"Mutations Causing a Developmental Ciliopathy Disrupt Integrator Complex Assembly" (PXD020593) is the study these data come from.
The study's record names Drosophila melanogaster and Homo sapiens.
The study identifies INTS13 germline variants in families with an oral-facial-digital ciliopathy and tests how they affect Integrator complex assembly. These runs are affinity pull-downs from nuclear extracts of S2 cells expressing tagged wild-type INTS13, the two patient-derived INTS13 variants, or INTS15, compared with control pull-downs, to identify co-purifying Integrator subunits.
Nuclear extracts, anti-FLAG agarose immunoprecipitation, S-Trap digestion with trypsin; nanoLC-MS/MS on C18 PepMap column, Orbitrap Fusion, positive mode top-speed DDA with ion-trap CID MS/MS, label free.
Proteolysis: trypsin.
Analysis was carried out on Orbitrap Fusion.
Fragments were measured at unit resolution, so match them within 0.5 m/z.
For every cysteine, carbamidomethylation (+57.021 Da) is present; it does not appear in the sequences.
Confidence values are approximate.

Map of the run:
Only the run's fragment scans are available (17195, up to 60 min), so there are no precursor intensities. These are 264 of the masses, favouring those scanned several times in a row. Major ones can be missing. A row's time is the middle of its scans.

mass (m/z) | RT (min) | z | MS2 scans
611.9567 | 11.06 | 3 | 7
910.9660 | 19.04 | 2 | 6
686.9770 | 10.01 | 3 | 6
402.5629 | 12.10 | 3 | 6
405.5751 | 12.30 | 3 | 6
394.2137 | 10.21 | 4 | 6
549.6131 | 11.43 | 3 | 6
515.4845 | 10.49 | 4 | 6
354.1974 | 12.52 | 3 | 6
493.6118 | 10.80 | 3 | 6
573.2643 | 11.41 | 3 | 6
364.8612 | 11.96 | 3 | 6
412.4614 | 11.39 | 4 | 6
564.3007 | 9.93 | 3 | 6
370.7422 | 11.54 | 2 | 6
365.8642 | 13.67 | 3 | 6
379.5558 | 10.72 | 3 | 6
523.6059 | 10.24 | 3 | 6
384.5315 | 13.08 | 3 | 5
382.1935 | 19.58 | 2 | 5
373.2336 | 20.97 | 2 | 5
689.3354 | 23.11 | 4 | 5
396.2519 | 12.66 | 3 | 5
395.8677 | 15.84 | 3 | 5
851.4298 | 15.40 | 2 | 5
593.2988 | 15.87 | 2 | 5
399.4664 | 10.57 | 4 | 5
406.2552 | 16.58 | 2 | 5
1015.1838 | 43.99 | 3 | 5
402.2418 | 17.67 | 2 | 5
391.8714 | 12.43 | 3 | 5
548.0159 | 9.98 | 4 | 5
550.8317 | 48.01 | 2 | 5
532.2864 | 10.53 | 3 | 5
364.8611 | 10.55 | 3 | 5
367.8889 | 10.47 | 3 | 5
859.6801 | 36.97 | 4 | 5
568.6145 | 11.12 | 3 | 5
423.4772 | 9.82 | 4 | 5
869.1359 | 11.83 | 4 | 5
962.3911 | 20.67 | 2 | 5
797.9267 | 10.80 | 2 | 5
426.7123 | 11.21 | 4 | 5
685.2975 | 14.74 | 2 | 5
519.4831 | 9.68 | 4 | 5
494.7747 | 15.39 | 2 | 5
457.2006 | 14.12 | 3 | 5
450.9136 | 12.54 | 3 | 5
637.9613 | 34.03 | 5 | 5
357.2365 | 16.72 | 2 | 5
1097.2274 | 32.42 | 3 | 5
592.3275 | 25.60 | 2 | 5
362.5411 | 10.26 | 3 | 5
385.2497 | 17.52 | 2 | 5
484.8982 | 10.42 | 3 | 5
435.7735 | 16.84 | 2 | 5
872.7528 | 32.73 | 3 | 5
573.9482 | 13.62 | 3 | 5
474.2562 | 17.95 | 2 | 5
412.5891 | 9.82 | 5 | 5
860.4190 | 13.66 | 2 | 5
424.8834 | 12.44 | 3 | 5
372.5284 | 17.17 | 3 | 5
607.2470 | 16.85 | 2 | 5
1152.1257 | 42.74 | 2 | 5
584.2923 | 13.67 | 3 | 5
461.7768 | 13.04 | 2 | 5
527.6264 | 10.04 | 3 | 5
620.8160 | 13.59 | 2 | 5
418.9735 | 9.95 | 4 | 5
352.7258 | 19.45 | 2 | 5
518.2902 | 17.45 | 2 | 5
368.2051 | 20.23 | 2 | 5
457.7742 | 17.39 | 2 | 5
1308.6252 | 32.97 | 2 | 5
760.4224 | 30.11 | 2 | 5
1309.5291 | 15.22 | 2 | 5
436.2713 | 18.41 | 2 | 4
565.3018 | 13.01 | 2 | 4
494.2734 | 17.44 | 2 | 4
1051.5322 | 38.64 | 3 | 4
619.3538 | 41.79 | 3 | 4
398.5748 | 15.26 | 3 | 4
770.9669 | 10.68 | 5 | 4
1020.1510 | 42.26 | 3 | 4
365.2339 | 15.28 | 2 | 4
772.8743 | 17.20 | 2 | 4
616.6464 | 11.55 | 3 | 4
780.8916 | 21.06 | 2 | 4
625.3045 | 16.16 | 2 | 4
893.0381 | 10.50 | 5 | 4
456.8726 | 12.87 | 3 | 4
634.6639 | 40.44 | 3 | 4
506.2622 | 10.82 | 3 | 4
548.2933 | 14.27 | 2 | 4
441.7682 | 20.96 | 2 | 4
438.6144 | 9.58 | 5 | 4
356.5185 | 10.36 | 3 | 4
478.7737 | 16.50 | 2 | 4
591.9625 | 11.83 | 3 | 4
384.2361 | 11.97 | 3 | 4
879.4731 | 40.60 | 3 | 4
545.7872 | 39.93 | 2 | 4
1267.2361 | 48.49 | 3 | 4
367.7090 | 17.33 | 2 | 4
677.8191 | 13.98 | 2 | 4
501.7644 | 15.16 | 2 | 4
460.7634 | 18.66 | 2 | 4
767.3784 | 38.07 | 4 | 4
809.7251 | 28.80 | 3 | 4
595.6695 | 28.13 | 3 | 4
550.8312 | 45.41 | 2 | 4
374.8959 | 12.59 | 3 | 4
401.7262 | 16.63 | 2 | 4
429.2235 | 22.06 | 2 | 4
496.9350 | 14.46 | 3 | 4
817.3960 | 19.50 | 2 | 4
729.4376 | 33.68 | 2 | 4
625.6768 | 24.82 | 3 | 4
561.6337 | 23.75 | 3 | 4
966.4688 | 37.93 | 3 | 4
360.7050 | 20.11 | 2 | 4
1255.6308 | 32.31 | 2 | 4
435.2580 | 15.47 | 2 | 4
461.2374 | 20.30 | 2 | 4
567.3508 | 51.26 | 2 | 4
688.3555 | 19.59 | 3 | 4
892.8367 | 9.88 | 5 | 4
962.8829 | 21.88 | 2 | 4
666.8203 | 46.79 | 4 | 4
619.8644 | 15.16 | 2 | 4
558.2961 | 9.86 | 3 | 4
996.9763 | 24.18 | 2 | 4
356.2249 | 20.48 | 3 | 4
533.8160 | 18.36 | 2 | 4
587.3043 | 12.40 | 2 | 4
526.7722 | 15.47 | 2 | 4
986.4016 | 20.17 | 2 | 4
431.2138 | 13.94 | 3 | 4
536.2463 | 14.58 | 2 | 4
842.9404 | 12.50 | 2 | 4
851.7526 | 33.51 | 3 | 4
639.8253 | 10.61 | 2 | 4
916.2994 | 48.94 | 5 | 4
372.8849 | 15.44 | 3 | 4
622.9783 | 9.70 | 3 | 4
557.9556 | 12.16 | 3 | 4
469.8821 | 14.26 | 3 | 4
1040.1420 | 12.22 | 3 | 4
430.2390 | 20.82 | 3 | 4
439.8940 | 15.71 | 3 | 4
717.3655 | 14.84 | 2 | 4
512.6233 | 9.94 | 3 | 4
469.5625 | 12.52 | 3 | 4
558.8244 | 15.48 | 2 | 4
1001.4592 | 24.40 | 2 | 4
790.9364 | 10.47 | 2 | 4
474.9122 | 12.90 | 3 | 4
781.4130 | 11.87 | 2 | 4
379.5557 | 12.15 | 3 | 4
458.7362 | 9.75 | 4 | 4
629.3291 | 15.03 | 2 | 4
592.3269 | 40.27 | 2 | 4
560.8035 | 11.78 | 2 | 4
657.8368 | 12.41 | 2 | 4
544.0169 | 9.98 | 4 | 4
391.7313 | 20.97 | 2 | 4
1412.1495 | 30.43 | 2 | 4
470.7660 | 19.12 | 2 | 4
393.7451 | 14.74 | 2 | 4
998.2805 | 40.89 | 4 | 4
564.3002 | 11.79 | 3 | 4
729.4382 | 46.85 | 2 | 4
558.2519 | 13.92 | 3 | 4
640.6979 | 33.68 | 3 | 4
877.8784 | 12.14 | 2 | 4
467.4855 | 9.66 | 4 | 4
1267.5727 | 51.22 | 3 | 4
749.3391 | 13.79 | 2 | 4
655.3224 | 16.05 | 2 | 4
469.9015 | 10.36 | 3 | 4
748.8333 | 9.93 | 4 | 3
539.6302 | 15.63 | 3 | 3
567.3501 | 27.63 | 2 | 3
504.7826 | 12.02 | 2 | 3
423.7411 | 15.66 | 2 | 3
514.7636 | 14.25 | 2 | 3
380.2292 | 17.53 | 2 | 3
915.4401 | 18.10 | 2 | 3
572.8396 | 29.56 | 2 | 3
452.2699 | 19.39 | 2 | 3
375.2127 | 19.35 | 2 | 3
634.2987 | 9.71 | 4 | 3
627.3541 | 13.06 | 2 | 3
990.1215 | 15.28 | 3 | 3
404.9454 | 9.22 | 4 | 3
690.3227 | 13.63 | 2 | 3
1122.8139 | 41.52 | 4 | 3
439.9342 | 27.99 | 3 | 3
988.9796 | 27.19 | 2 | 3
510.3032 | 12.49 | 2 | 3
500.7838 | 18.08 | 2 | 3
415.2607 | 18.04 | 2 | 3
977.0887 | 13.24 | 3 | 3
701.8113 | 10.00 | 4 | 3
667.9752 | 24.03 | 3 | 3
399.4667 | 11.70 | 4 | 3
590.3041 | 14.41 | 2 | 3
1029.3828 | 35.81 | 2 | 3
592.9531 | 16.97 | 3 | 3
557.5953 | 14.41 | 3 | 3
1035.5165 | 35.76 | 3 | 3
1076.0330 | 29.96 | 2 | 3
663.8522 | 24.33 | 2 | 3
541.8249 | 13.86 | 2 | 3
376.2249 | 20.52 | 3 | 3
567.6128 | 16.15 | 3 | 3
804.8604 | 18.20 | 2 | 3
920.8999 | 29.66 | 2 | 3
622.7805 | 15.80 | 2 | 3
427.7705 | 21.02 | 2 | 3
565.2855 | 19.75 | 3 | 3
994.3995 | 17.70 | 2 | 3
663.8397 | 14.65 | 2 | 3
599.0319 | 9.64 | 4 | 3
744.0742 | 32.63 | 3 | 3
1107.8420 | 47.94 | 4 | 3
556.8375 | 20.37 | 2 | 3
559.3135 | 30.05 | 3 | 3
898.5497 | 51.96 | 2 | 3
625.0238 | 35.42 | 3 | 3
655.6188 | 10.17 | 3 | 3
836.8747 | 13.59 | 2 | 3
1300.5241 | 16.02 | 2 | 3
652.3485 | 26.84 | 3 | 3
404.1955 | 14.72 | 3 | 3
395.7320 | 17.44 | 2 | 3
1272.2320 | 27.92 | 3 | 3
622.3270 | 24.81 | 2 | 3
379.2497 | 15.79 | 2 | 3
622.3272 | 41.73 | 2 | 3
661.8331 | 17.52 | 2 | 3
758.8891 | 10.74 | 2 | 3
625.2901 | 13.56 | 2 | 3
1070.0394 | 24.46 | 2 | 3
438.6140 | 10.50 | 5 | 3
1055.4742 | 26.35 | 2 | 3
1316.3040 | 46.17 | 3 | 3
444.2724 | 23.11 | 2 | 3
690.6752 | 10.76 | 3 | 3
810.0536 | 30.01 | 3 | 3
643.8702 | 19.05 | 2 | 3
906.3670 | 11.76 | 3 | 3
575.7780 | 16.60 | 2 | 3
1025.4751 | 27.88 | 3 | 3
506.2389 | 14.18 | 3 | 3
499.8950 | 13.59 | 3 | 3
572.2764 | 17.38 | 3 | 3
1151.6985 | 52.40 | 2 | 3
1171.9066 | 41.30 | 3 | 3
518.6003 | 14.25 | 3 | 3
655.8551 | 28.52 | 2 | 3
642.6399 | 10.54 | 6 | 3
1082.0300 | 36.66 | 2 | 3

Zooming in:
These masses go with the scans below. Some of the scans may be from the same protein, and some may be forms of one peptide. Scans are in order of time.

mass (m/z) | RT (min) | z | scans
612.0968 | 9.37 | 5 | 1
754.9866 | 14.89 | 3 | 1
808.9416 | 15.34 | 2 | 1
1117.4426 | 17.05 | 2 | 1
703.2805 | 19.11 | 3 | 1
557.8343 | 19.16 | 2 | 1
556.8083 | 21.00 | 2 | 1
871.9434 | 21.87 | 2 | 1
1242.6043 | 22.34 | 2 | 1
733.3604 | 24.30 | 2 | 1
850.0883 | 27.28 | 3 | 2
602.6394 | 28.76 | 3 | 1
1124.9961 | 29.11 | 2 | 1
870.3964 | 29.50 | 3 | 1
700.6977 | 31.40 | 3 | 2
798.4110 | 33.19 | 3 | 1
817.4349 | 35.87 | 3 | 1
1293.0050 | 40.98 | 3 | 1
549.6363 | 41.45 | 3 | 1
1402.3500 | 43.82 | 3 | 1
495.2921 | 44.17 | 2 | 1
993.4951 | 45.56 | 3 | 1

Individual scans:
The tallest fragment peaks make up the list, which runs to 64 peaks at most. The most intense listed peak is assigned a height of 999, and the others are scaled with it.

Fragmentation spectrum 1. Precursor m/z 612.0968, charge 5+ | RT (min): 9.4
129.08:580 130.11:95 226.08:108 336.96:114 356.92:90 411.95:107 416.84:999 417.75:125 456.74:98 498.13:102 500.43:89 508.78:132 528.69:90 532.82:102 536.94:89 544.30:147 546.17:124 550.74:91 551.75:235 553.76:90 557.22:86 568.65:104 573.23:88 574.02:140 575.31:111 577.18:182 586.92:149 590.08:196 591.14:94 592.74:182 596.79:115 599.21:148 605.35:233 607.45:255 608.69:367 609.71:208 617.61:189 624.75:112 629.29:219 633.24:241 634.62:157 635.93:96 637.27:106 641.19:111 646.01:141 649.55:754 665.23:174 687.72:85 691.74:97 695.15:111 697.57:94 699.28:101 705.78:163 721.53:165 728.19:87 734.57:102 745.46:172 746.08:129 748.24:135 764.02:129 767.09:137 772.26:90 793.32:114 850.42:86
Call: none found

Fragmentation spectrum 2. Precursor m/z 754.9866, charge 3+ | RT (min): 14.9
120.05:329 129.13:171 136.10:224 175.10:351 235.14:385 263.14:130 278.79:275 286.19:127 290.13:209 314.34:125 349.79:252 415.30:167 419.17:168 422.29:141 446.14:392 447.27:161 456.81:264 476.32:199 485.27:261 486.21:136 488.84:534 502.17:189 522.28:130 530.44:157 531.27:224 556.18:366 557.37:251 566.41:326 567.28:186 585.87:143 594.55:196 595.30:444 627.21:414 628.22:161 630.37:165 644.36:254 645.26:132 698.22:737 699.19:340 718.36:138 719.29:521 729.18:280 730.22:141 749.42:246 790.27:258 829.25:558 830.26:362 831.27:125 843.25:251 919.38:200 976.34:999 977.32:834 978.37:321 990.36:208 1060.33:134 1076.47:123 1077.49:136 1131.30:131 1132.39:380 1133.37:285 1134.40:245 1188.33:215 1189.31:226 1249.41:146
Call: RECPGENCGAGVFMAAHEDR [almost certain]
Peak identities:
120.05 immonium F
129.13 a_1
175.10 y_1
278.79 y_4^2
286.19 b_2
290.13 y_2
314.34 y_5^2
349.79 y_6^2
419.17 y_3
422.29 b_7^2
446.14 b_3
447.27 b_3+i
488.84 y_8^2
502.17 b_8^2
556.18 y_4
566.41 b_10^2
585.87 b_11-H2O^2
594.55 b_11^2
627.21 y_5
628.22 y_5+i
644.36 b_12^2
698.22 y_6
699.19 y_6+i
729.18 b_6
730.22 b_6+i
829.25 y_7
830.26 y_7+i
843.25 b_7
976.34 y_8
1060.33 b_9
1131.30 b_10
1132.39 y_10
1133.37 y_10+i
1188.33 b_11

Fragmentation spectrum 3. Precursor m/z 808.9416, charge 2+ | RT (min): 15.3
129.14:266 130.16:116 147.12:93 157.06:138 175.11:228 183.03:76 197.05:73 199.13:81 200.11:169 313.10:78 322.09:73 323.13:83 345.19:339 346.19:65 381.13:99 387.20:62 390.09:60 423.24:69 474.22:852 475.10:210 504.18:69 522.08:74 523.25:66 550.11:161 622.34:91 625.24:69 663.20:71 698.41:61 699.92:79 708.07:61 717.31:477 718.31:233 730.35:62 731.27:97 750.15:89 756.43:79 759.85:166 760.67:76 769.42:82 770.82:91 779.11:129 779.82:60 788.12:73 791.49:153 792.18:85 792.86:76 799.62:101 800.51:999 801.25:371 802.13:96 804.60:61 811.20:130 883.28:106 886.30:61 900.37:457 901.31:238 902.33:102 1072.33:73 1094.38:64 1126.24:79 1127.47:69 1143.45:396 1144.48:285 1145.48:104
Call: RGPLVVYDKDEGLR [almost certain]
Peak identities:
129.14 a_1
157.06 y_1-H2O
175.11 y_1
197.05 b_2-NH3
345.19 y_3
474.22 y_4
475.10 y_4+i
523.25 b_5
622.34 b_6
717.31 y_6
718.31 y_6+i
900.37 b_8
901.31 b_8+i
1094.38 y_9
1143.45 b_10
1144.48 b_10+i

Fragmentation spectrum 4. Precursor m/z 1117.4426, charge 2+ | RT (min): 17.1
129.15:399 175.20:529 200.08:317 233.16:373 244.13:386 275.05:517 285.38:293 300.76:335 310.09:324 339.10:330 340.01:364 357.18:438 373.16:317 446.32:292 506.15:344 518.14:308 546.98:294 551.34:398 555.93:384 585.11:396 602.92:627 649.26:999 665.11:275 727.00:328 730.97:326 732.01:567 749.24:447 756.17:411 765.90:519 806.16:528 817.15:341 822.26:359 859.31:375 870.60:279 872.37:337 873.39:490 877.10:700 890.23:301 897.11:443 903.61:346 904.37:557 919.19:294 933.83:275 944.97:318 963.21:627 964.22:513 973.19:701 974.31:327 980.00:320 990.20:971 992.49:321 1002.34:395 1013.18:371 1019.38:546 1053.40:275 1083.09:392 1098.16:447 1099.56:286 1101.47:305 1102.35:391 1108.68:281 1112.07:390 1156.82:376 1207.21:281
Call: NCDDDEQIQPEVDEEQDR [highly likely]
Peak identities:
175.20 y_1
275.05 b_2
546.98 y_4
749.24 b_6
859.31 b_7-H2O
877.10 b_7
890.23 y_7
990.20 b_8
1019.38 y_8
1099.56 y_9-NH3
1108.68 prec-H2O^2

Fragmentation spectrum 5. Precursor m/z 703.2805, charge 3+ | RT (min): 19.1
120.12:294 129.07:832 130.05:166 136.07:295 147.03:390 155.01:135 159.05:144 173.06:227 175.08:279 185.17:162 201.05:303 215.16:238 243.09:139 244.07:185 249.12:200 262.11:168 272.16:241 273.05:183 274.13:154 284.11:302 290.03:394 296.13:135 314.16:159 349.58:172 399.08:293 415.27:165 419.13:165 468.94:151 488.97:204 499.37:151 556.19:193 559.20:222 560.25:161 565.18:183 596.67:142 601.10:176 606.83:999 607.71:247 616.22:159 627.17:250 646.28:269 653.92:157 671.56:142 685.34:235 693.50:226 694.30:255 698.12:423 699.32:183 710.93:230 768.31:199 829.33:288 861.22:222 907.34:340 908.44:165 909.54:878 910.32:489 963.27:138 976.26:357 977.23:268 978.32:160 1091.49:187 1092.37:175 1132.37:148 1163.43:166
Compared with scan 2, the neutral mass is about 155.12 Da lighter. Recurring here: scan 2's y_1, y_3, y_4, y_5, y_5^2, y_6, y_6^2 and y_7.
Call: ECPGEN[Deamidated]CGAGVFMAAHEDR [highly likely]
Peak identities:
120.12 immonium F
175.08 y_1
290.03 y_2 or b_2
314.16 y_5^2
349.58 y_6^2
419.13 y_3
556.19 y_4
606.83 y_17^3
627.17 y_5
698.12 y_6
710.93 y_13^2
768.31 y_14^2
829.33 y_7
861.22 y_16^2
909.54 b_17^2 or y_17^2
976.26 b_9 or y_8
1132.37 b_11 or y_10

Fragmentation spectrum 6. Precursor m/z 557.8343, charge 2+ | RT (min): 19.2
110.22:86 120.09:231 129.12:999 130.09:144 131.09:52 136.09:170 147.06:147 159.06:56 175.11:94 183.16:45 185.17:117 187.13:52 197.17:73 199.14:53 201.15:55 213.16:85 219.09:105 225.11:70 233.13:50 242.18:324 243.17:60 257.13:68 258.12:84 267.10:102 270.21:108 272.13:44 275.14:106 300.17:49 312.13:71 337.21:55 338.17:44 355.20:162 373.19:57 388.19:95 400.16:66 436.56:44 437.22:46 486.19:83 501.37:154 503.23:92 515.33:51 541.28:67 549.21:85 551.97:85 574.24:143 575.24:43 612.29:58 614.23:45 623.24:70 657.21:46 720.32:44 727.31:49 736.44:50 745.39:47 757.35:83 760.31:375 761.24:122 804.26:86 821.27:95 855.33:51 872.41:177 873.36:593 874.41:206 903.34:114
Call: LKIWADIQK [almost certain]
Peak identities:
129.12 y_1-H2O
147.06 y_1
159.06 immonium W
225.11 b_2-NH3
242.18 b_2
257.13 y_2-H2O
258.12 y_2-NH3
275.14 y_2
337.21 b_3-H2O
355.20 b_3
388.19 y_3
437.22 y_7^2
486.19 y_4-NH3
501.37 y_8^2
503.23 y_4
541.28 b_4
574.24 y_5
575.24 y_5+i
612.29 b_5
727.31 b_6
760.31 y_6
761.24 y_6+i
855.33 y_7-H2O
873.36 y_7
874.41 y_7+i

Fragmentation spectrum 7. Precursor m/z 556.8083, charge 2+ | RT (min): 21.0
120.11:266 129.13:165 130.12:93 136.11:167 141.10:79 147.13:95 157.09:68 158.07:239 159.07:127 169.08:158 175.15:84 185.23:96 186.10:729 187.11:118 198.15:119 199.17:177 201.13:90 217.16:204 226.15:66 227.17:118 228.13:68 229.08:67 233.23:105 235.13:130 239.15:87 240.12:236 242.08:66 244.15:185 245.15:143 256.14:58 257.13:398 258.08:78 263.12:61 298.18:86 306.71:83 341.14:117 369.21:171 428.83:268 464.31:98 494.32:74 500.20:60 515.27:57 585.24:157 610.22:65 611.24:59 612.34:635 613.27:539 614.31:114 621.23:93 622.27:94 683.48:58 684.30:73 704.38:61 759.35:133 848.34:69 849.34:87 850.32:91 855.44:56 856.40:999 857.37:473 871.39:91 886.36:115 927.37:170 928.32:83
Call: NAAPFPTGLPK [almost certain]
Peak identities:
120.11 immonium F
129.13 y_1-H2O
147.13 y_1
158.07 a_2
169.08 b_2-NH3
186.10 b_2
226.15 y_2-H2O
239.15 b_3-H2O
240.12 b_3-NH3
244.15 y_2
257.13 b_3
306.71 y_6^2
428.83 y_8^2
464.31 y_9^2
515.27 y_5
612.34 y_6
759.35 y_7
856.40 y_8
857.37 y_8+i
927.37 y_9
928.32 y_9+i

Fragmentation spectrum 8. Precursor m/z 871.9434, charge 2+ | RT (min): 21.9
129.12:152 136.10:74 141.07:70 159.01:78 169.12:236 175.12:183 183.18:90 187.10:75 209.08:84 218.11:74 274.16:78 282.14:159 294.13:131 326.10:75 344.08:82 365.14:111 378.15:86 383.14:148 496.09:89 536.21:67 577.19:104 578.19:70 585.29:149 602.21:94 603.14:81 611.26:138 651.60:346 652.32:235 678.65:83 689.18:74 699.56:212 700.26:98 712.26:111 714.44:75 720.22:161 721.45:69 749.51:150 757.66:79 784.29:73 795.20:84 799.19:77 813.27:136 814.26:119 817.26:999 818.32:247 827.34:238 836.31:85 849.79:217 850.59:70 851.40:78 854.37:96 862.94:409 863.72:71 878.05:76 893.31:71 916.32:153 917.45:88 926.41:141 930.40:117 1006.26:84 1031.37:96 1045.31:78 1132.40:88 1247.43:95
Call: APLTLDSDLPPSSAGSSK [almost certain]
Peak identities:
129.12 y_1-H2O
141.07 a_2
169.12 b_2
282.14 b_3
365.14 b_4-H2O
378.15 y_4
383.14 b_4
496.09 b_5
536.21 y_6
611.26 b_6
720.22 y_8
799.19 y_9-H2O
813.27 b_8
817.26 y_9
818.32 y_9+i
836.31 y_17^2
862.94 prec-H2O^2
926.41 b_9
930.40 y_10
1045.31 y_11
1132.40 y_12
1247.43 y_13

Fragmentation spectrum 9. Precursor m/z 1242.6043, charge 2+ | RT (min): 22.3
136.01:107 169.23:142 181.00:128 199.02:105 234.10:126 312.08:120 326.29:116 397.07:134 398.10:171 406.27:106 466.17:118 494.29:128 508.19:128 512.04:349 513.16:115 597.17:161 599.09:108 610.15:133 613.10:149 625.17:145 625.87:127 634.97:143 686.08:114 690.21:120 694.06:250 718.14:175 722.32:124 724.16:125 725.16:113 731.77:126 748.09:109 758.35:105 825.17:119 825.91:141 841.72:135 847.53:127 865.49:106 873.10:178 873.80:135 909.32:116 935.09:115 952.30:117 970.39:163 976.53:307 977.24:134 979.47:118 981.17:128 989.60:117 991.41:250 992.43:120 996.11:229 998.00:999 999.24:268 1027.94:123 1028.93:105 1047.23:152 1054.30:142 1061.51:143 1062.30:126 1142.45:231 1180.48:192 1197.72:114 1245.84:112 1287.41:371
Call: EAPVEADIVSSVPESGTAAAHGYAR [highly likely]
Peak identities:
136.01 immonium Y
397.07 b_4
466.17 y_4
508.19 b_5-H2O
597.17 b_6
694.06 y_14^2 or b_7-H2O
825.17 b_8
1061.51 y_11
1142.45 y_23^2
1287.41 y_13

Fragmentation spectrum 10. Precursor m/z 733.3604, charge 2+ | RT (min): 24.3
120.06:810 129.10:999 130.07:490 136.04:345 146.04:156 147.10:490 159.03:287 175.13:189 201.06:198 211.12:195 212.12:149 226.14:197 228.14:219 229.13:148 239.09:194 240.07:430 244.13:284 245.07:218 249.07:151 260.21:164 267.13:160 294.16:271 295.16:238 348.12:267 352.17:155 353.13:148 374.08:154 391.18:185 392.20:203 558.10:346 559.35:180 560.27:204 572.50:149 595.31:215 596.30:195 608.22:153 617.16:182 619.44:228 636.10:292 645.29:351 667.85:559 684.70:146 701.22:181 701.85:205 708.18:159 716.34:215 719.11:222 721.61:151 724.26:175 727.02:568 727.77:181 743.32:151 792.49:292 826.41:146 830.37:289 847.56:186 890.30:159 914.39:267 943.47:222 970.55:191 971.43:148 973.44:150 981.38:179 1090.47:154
Call: MPM[Oxidation]FLNASPISNK [almost certain]
Peak identities:
120.06 immonium F
129.10 y_1-H2O
147.10 y_1
201.06 a_2
211.12 b_2-H2O
348.12 y_3 or a_3
558.10 y_5
608.22 a_5
619.44 y_11^2
636.10 b_5
645.29 y_6
667.85 y_12^2
716.34 y_7
724.26 prec-H2O^2
830.37 y_8
890.30 b_8-H2O
943.47 y_9
1090.47 y_10

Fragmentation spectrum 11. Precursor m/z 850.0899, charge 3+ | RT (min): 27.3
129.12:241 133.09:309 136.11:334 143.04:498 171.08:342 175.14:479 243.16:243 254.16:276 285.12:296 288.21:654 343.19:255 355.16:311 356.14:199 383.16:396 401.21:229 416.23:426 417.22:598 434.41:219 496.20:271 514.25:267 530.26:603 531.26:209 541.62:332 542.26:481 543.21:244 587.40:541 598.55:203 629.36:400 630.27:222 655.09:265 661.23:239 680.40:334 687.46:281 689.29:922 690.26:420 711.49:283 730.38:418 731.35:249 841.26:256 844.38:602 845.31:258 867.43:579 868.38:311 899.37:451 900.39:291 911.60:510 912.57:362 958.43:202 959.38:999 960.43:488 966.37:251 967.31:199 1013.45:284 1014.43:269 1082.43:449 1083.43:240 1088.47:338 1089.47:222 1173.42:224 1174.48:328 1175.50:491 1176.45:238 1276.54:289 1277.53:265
Call: AVYAHFPINCVTSENNTVIEIR picked at isotope +1 [highly likely]
Peak identities:
136.11 immonium Y
143.04 a_2
171.08 b_2
175.14 y_1
288.21 y_2
417.22 y_3
514.25 a_5
530.26 y_4
531.26 y_4+i
542.26 b_5
587.40 b_10^2
629.36 y_5
687.46 b_12^2
689.29 b_6
690.26 b_6+i
730.38 y_6
731.35 y_6+i
844.38 y_7
845.31 y_7+i
899.37 b_8
900.39 b_8+i
958.43 y_8
1013.45 b_9
1173.42 b_10
1174.48 y_10

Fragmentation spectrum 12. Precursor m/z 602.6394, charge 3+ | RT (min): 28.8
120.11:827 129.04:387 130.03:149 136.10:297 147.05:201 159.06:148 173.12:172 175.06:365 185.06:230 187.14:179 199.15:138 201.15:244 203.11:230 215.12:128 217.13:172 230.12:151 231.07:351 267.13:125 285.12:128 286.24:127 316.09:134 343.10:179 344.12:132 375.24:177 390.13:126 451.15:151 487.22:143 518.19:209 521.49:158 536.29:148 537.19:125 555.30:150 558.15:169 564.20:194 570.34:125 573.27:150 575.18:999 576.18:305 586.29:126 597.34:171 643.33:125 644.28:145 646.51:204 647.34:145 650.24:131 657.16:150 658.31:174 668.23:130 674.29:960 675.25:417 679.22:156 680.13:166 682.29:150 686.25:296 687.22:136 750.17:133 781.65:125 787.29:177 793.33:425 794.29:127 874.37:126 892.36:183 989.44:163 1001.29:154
Call: TELTGALMDSIVGQSQR [almost certain]
Peak identities:
175.06 y_1
203.11 a_2
231.07 b_2
285.12 y_2-H2O
316.09 a_3
390.13 y_3
518.19 y_4
573.27 b_6
575.18 y_5
576.18 y_5+i
658.31 a_7
674.29 y_6
675.25 y_6+i
686.25 b_7
687.22 b_7+i
787.29 y_7
874.37 y_8
989.44 y_9

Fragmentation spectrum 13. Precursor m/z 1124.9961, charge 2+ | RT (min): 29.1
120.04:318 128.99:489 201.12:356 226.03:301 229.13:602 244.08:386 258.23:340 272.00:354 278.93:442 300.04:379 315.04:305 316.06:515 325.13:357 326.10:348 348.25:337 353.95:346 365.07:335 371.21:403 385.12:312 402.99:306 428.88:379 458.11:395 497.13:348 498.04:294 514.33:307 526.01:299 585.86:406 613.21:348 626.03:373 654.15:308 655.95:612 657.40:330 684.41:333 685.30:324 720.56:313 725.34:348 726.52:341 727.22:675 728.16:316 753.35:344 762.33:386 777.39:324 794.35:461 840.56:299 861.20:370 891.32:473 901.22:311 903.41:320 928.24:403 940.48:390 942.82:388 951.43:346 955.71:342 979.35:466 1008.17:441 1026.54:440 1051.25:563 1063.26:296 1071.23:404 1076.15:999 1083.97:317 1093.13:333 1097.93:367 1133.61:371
Call: no reliable match

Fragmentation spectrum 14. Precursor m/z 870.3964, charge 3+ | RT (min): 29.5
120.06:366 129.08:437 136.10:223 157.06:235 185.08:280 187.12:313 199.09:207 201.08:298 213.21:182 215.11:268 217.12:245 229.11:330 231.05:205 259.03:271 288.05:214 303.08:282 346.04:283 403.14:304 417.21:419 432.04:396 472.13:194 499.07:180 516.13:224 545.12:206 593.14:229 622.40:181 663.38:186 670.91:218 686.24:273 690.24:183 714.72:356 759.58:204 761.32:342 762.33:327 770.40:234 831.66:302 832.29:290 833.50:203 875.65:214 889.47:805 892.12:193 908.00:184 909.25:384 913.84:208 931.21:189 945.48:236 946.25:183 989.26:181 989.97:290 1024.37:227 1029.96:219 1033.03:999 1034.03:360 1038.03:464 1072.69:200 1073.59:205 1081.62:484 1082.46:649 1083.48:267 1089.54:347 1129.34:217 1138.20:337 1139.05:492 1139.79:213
Call: [Acetyl]-MEEISSLDSFGADSNARPESATPR [almost certain]
Peak identities:
120.06 immonium F
157.06 y_1-H2O
187.12 y_3^2
303.08 b_2
432.04 b_3
545.12 b_4
686.24 y_13^2
714.72 y_14^2
831.66 y_16^2
832.29 b_7
889.47 y_17^2
989.26 y_19^2
1033.03 y_20^2
1089.54 y_21^2

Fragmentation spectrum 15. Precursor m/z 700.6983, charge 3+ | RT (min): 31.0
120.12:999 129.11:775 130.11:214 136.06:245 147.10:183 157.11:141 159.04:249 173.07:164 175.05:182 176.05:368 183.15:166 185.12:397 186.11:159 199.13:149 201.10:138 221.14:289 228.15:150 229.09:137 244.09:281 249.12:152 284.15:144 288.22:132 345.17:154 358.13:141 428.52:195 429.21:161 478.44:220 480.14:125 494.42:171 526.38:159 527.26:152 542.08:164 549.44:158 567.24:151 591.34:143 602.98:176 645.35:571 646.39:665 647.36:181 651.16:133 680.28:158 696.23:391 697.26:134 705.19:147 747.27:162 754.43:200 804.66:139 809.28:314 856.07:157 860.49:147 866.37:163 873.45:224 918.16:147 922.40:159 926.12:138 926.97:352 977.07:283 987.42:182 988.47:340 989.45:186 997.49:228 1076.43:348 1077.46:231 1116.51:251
Call: FTNETVGFKPIADIWSFK [almost certain]
Peak identities:
120.12 immonium F
129.11 y_1-H2O
147.10 y_1
159.04 immonium W
221.14 a_2
249.12 b_2
345.17 b_3-H2O
567.24 y_4
602.98 y_10^2
680.28 y_5
705.19 y_12^2
754.43 y_13^2
860.49 b_15^2 or y_15-H2O^2
866.37 y_7
926.97 y_16^2
977.07 y_17^2
1076.43 y_9
1077.46 y_9+i

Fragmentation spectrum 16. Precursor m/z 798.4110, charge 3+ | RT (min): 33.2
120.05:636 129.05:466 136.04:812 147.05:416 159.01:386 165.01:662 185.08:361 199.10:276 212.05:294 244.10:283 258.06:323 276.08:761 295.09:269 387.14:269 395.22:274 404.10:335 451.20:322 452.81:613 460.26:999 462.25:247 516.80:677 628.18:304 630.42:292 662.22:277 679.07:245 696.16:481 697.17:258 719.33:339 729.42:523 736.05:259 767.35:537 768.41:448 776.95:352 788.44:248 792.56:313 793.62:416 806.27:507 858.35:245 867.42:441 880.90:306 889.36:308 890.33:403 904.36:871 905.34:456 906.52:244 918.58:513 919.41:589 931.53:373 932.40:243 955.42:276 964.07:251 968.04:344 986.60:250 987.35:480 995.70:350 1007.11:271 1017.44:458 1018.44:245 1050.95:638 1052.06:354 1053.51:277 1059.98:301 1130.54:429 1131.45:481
Call: M[Oxidation]QQQEFDNLIILHAISTTFK [almost certain]
Peak identities:
120.05 immonium F
147.05 y_1
276.08 b_2 or y_2-H2O
395.22 y_3
404.10 b_3
452.81 y_8^2 or y_12^3
462.25 b_7^2
679.07 y_12^2
696.16 y_6
697.17 y_6+i
736.05 y_13^2
767.35 y_7
792.56 prec-H2O^3
793.62 y_14^2
858.35 y_15-NH3^2 or y_15-H2O^2
867.42 y_15^2
904.36 y_8
905.34 y_8+i
931.53 y_16^2
986.60 y_17-H2O^2
995.70 y_17^2
1017.44 y_9
1018.44 y_9+i
1059.98 y_18^2
1130.54 y_10

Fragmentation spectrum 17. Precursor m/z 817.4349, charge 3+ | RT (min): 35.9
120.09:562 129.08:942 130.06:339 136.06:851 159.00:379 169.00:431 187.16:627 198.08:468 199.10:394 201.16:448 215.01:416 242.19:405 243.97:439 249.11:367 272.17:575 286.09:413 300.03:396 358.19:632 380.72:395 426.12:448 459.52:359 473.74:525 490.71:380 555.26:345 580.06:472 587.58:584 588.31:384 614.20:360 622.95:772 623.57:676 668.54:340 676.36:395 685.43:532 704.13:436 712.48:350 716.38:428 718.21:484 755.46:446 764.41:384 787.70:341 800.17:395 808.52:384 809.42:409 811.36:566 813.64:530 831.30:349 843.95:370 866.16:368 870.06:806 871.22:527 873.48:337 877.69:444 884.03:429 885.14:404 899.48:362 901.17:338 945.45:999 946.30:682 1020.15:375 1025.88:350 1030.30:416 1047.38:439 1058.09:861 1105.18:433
Call: KLEDLLPHLDAFINYLENHR [almost certain]
Peak identities:
120.09 immonium F
136.06 immonium Y
242.19 b_2
426.12 y_3
555.26 y_4
587.58 b_10^2
623.57 b_11^2
809.42 b_7
811.36 prec-H2O^3
831.30 y_6
870.06 y_14^2
945.45 y_7
1105.18 y_18^2

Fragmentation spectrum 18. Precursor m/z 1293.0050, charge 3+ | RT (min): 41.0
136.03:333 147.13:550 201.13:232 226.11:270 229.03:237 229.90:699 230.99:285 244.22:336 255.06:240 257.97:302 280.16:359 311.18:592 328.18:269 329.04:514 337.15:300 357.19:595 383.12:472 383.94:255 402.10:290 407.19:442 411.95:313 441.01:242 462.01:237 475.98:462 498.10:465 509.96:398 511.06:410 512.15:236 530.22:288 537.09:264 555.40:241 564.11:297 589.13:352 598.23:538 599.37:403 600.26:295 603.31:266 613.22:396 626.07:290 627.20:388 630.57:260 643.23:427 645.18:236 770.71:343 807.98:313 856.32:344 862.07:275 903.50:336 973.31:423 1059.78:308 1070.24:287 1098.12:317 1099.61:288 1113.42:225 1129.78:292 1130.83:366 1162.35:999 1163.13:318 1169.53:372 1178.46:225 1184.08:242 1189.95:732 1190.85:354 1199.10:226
Call: unassigned

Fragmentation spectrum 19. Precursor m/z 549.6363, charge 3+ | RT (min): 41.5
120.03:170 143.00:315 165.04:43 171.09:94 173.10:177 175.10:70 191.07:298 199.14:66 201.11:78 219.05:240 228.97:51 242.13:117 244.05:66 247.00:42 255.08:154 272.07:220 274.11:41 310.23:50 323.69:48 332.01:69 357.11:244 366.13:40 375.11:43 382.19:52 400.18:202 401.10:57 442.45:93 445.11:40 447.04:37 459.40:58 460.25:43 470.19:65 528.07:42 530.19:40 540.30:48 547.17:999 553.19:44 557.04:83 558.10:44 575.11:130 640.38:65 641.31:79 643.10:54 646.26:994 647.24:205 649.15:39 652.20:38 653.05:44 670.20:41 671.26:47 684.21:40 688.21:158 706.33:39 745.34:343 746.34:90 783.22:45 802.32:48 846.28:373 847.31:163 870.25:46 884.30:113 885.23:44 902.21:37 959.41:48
Call: SMIQDLLTVVFQPR [almost certain]
Peak identities:
120.03 immonium F
175.10 y_1
191.07 a_2
219.05 b_2
255.08 y_2-NH3
272.07 y_2
274.11 y_4^2
332.01 b_3
400.18 y_3
530.19 y_4-NH3
547.17 y_4
575.11 b_5
646.26 y_5
647.24 y_5+i
670.20 b_6-H2O
671.26 b_6-NH3
688.21 b_6
745.34 y_6
746.34 y_6+i
846.28 y_7
847.31 y_7+i
884.30 b_8-H2O
885.23 b_8-H2O+i
959.41 y_8

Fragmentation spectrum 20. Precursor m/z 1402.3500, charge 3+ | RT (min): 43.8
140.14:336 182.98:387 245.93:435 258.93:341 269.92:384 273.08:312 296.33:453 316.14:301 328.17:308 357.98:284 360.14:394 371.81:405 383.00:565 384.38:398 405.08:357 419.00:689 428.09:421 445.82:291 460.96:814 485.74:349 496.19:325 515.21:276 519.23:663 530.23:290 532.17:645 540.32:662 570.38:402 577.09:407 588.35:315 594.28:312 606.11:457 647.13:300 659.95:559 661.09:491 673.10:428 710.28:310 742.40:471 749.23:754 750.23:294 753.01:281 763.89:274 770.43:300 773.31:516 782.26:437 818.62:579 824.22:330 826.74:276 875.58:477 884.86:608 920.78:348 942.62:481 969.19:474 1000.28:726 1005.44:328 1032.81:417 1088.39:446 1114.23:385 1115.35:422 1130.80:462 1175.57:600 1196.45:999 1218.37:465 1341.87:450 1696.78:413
Call: unknown

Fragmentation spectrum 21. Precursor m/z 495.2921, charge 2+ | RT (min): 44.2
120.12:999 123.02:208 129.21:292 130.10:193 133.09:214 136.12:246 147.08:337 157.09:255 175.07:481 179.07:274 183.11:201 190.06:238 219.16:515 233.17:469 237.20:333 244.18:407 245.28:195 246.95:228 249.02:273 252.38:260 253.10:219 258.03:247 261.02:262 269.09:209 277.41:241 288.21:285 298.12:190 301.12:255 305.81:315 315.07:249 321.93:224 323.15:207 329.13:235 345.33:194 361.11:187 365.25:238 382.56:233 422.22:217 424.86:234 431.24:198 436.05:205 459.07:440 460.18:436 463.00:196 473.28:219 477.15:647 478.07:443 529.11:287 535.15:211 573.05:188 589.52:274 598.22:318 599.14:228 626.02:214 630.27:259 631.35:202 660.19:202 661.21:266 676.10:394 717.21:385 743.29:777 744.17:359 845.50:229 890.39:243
Call: no confident match

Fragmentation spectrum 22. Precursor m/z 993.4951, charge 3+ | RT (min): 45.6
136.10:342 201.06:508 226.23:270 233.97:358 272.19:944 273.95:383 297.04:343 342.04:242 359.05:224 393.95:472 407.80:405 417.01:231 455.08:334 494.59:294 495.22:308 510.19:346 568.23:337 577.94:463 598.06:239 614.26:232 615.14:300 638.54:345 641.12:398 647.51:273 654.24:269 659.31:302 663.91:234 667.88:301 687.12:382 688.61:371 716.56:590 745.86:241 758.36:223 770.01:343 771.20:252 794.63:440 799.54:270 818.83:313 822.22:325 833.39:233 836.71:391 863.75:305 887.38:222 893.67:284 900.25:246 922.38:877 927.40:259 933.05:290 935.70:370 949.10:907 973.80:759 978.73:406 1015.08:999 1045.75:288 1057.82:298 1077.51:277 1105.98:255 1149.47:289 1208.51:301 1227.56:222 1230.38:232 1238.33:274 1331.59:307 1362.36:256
Call: none found

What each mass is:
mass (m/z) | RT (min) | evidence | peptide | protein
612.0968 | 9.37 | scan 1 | unknown | -
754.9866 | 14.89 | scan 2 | RECPGENCGAGVFMAAHEDR | RpS27A
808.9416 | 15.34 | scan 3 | RGPLVVYDKDEGLR | RpL4
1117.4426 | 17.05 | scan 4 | NCDDDEQIQPEVDEEQDR | Uncharacterized protein, isoform A (Q9VVF8)
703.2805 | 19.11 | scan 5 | ECPGEN[Deamidated]CGAGVFMAAHEDR | RpS27A
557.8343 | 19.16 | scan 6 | LKIWADIQK | RpL4
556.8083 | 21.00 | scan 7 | NAAPFPTGLPK | woc
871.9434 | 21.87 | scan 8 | APLTLDSDLPPSSAGSSK | woc
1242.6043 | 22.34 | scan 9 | EAPVEADIVSSVPESGTAAAHGYAR | Prat
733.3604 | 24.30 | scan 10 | MPM[Oxidation]FLNASPISNK | msl-3
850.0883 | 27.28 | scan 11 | AVYAHFPINCVTSENNTVIEIR picked at isotope +1 | RpL9
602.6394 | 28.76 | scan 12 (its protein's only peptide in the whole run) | TELTGALMDSIVGQSQR | CycB (rests on one peptide)
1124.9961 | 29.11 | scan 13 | unknown | -
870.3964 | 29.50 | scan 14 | [Acetyl]-MEEISSLDSFGADSNARPESATPR | woc
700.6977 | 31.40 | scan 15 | FTNETVGFKPIADIWSFK | Uncharacterized protein, isoform A (Q9VVF8)
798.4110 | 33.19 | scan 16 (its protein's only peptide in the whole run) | M[Oxidation]QQQEFDNLIILHAISTTFK | MED16 (rests on one peptide)
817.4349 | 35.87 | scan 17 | KLEDLLPHLDAFINYLENHR | msl-3
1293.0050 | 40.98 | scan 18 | unknown | -
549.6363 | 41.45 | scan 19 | SMIQDLLTVVFQPR | Uncharacterized protein, isoform A (Q9VVF8)
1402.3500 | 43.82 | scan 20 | unknown | -
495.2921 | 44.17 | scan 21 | unknown | -
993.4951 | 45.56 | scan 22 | unknown | -

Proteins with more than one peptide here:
- Scans 2 and 5: 2 peptides of Ubiquitin-ribosomal protein eS31 fusion protein (RpS27A, P15357). These scans cover residues 119-138 of its 156 residues.
- Scans 3 and 6: 2 peptides of Large ribosomal subunit protein uL4 (RpL4, P09180). These scans cover residues 177-185 and 208-221 of its 401 residues.
- Scans 4, 15 and 19: 3 peptides of Uncharacterized protein, isoform A (Dmel\CG7692, Q9VVF8). These scans cover residues 410-427, 602-615 and 830-847 of its 1324 residues.
- Scans 7, 8 and 14: 3 peptides of Without children, isoform B (woc, A8JRE3). These scans cover residues 1-24, 953-970 and 981-991 of its 1703 residues.
- Scans 10 and 17: 2 peptides of Protein male-specific lethal-3 (msl-3, P50536). These scans cover residues 448-480 of its 512 residues.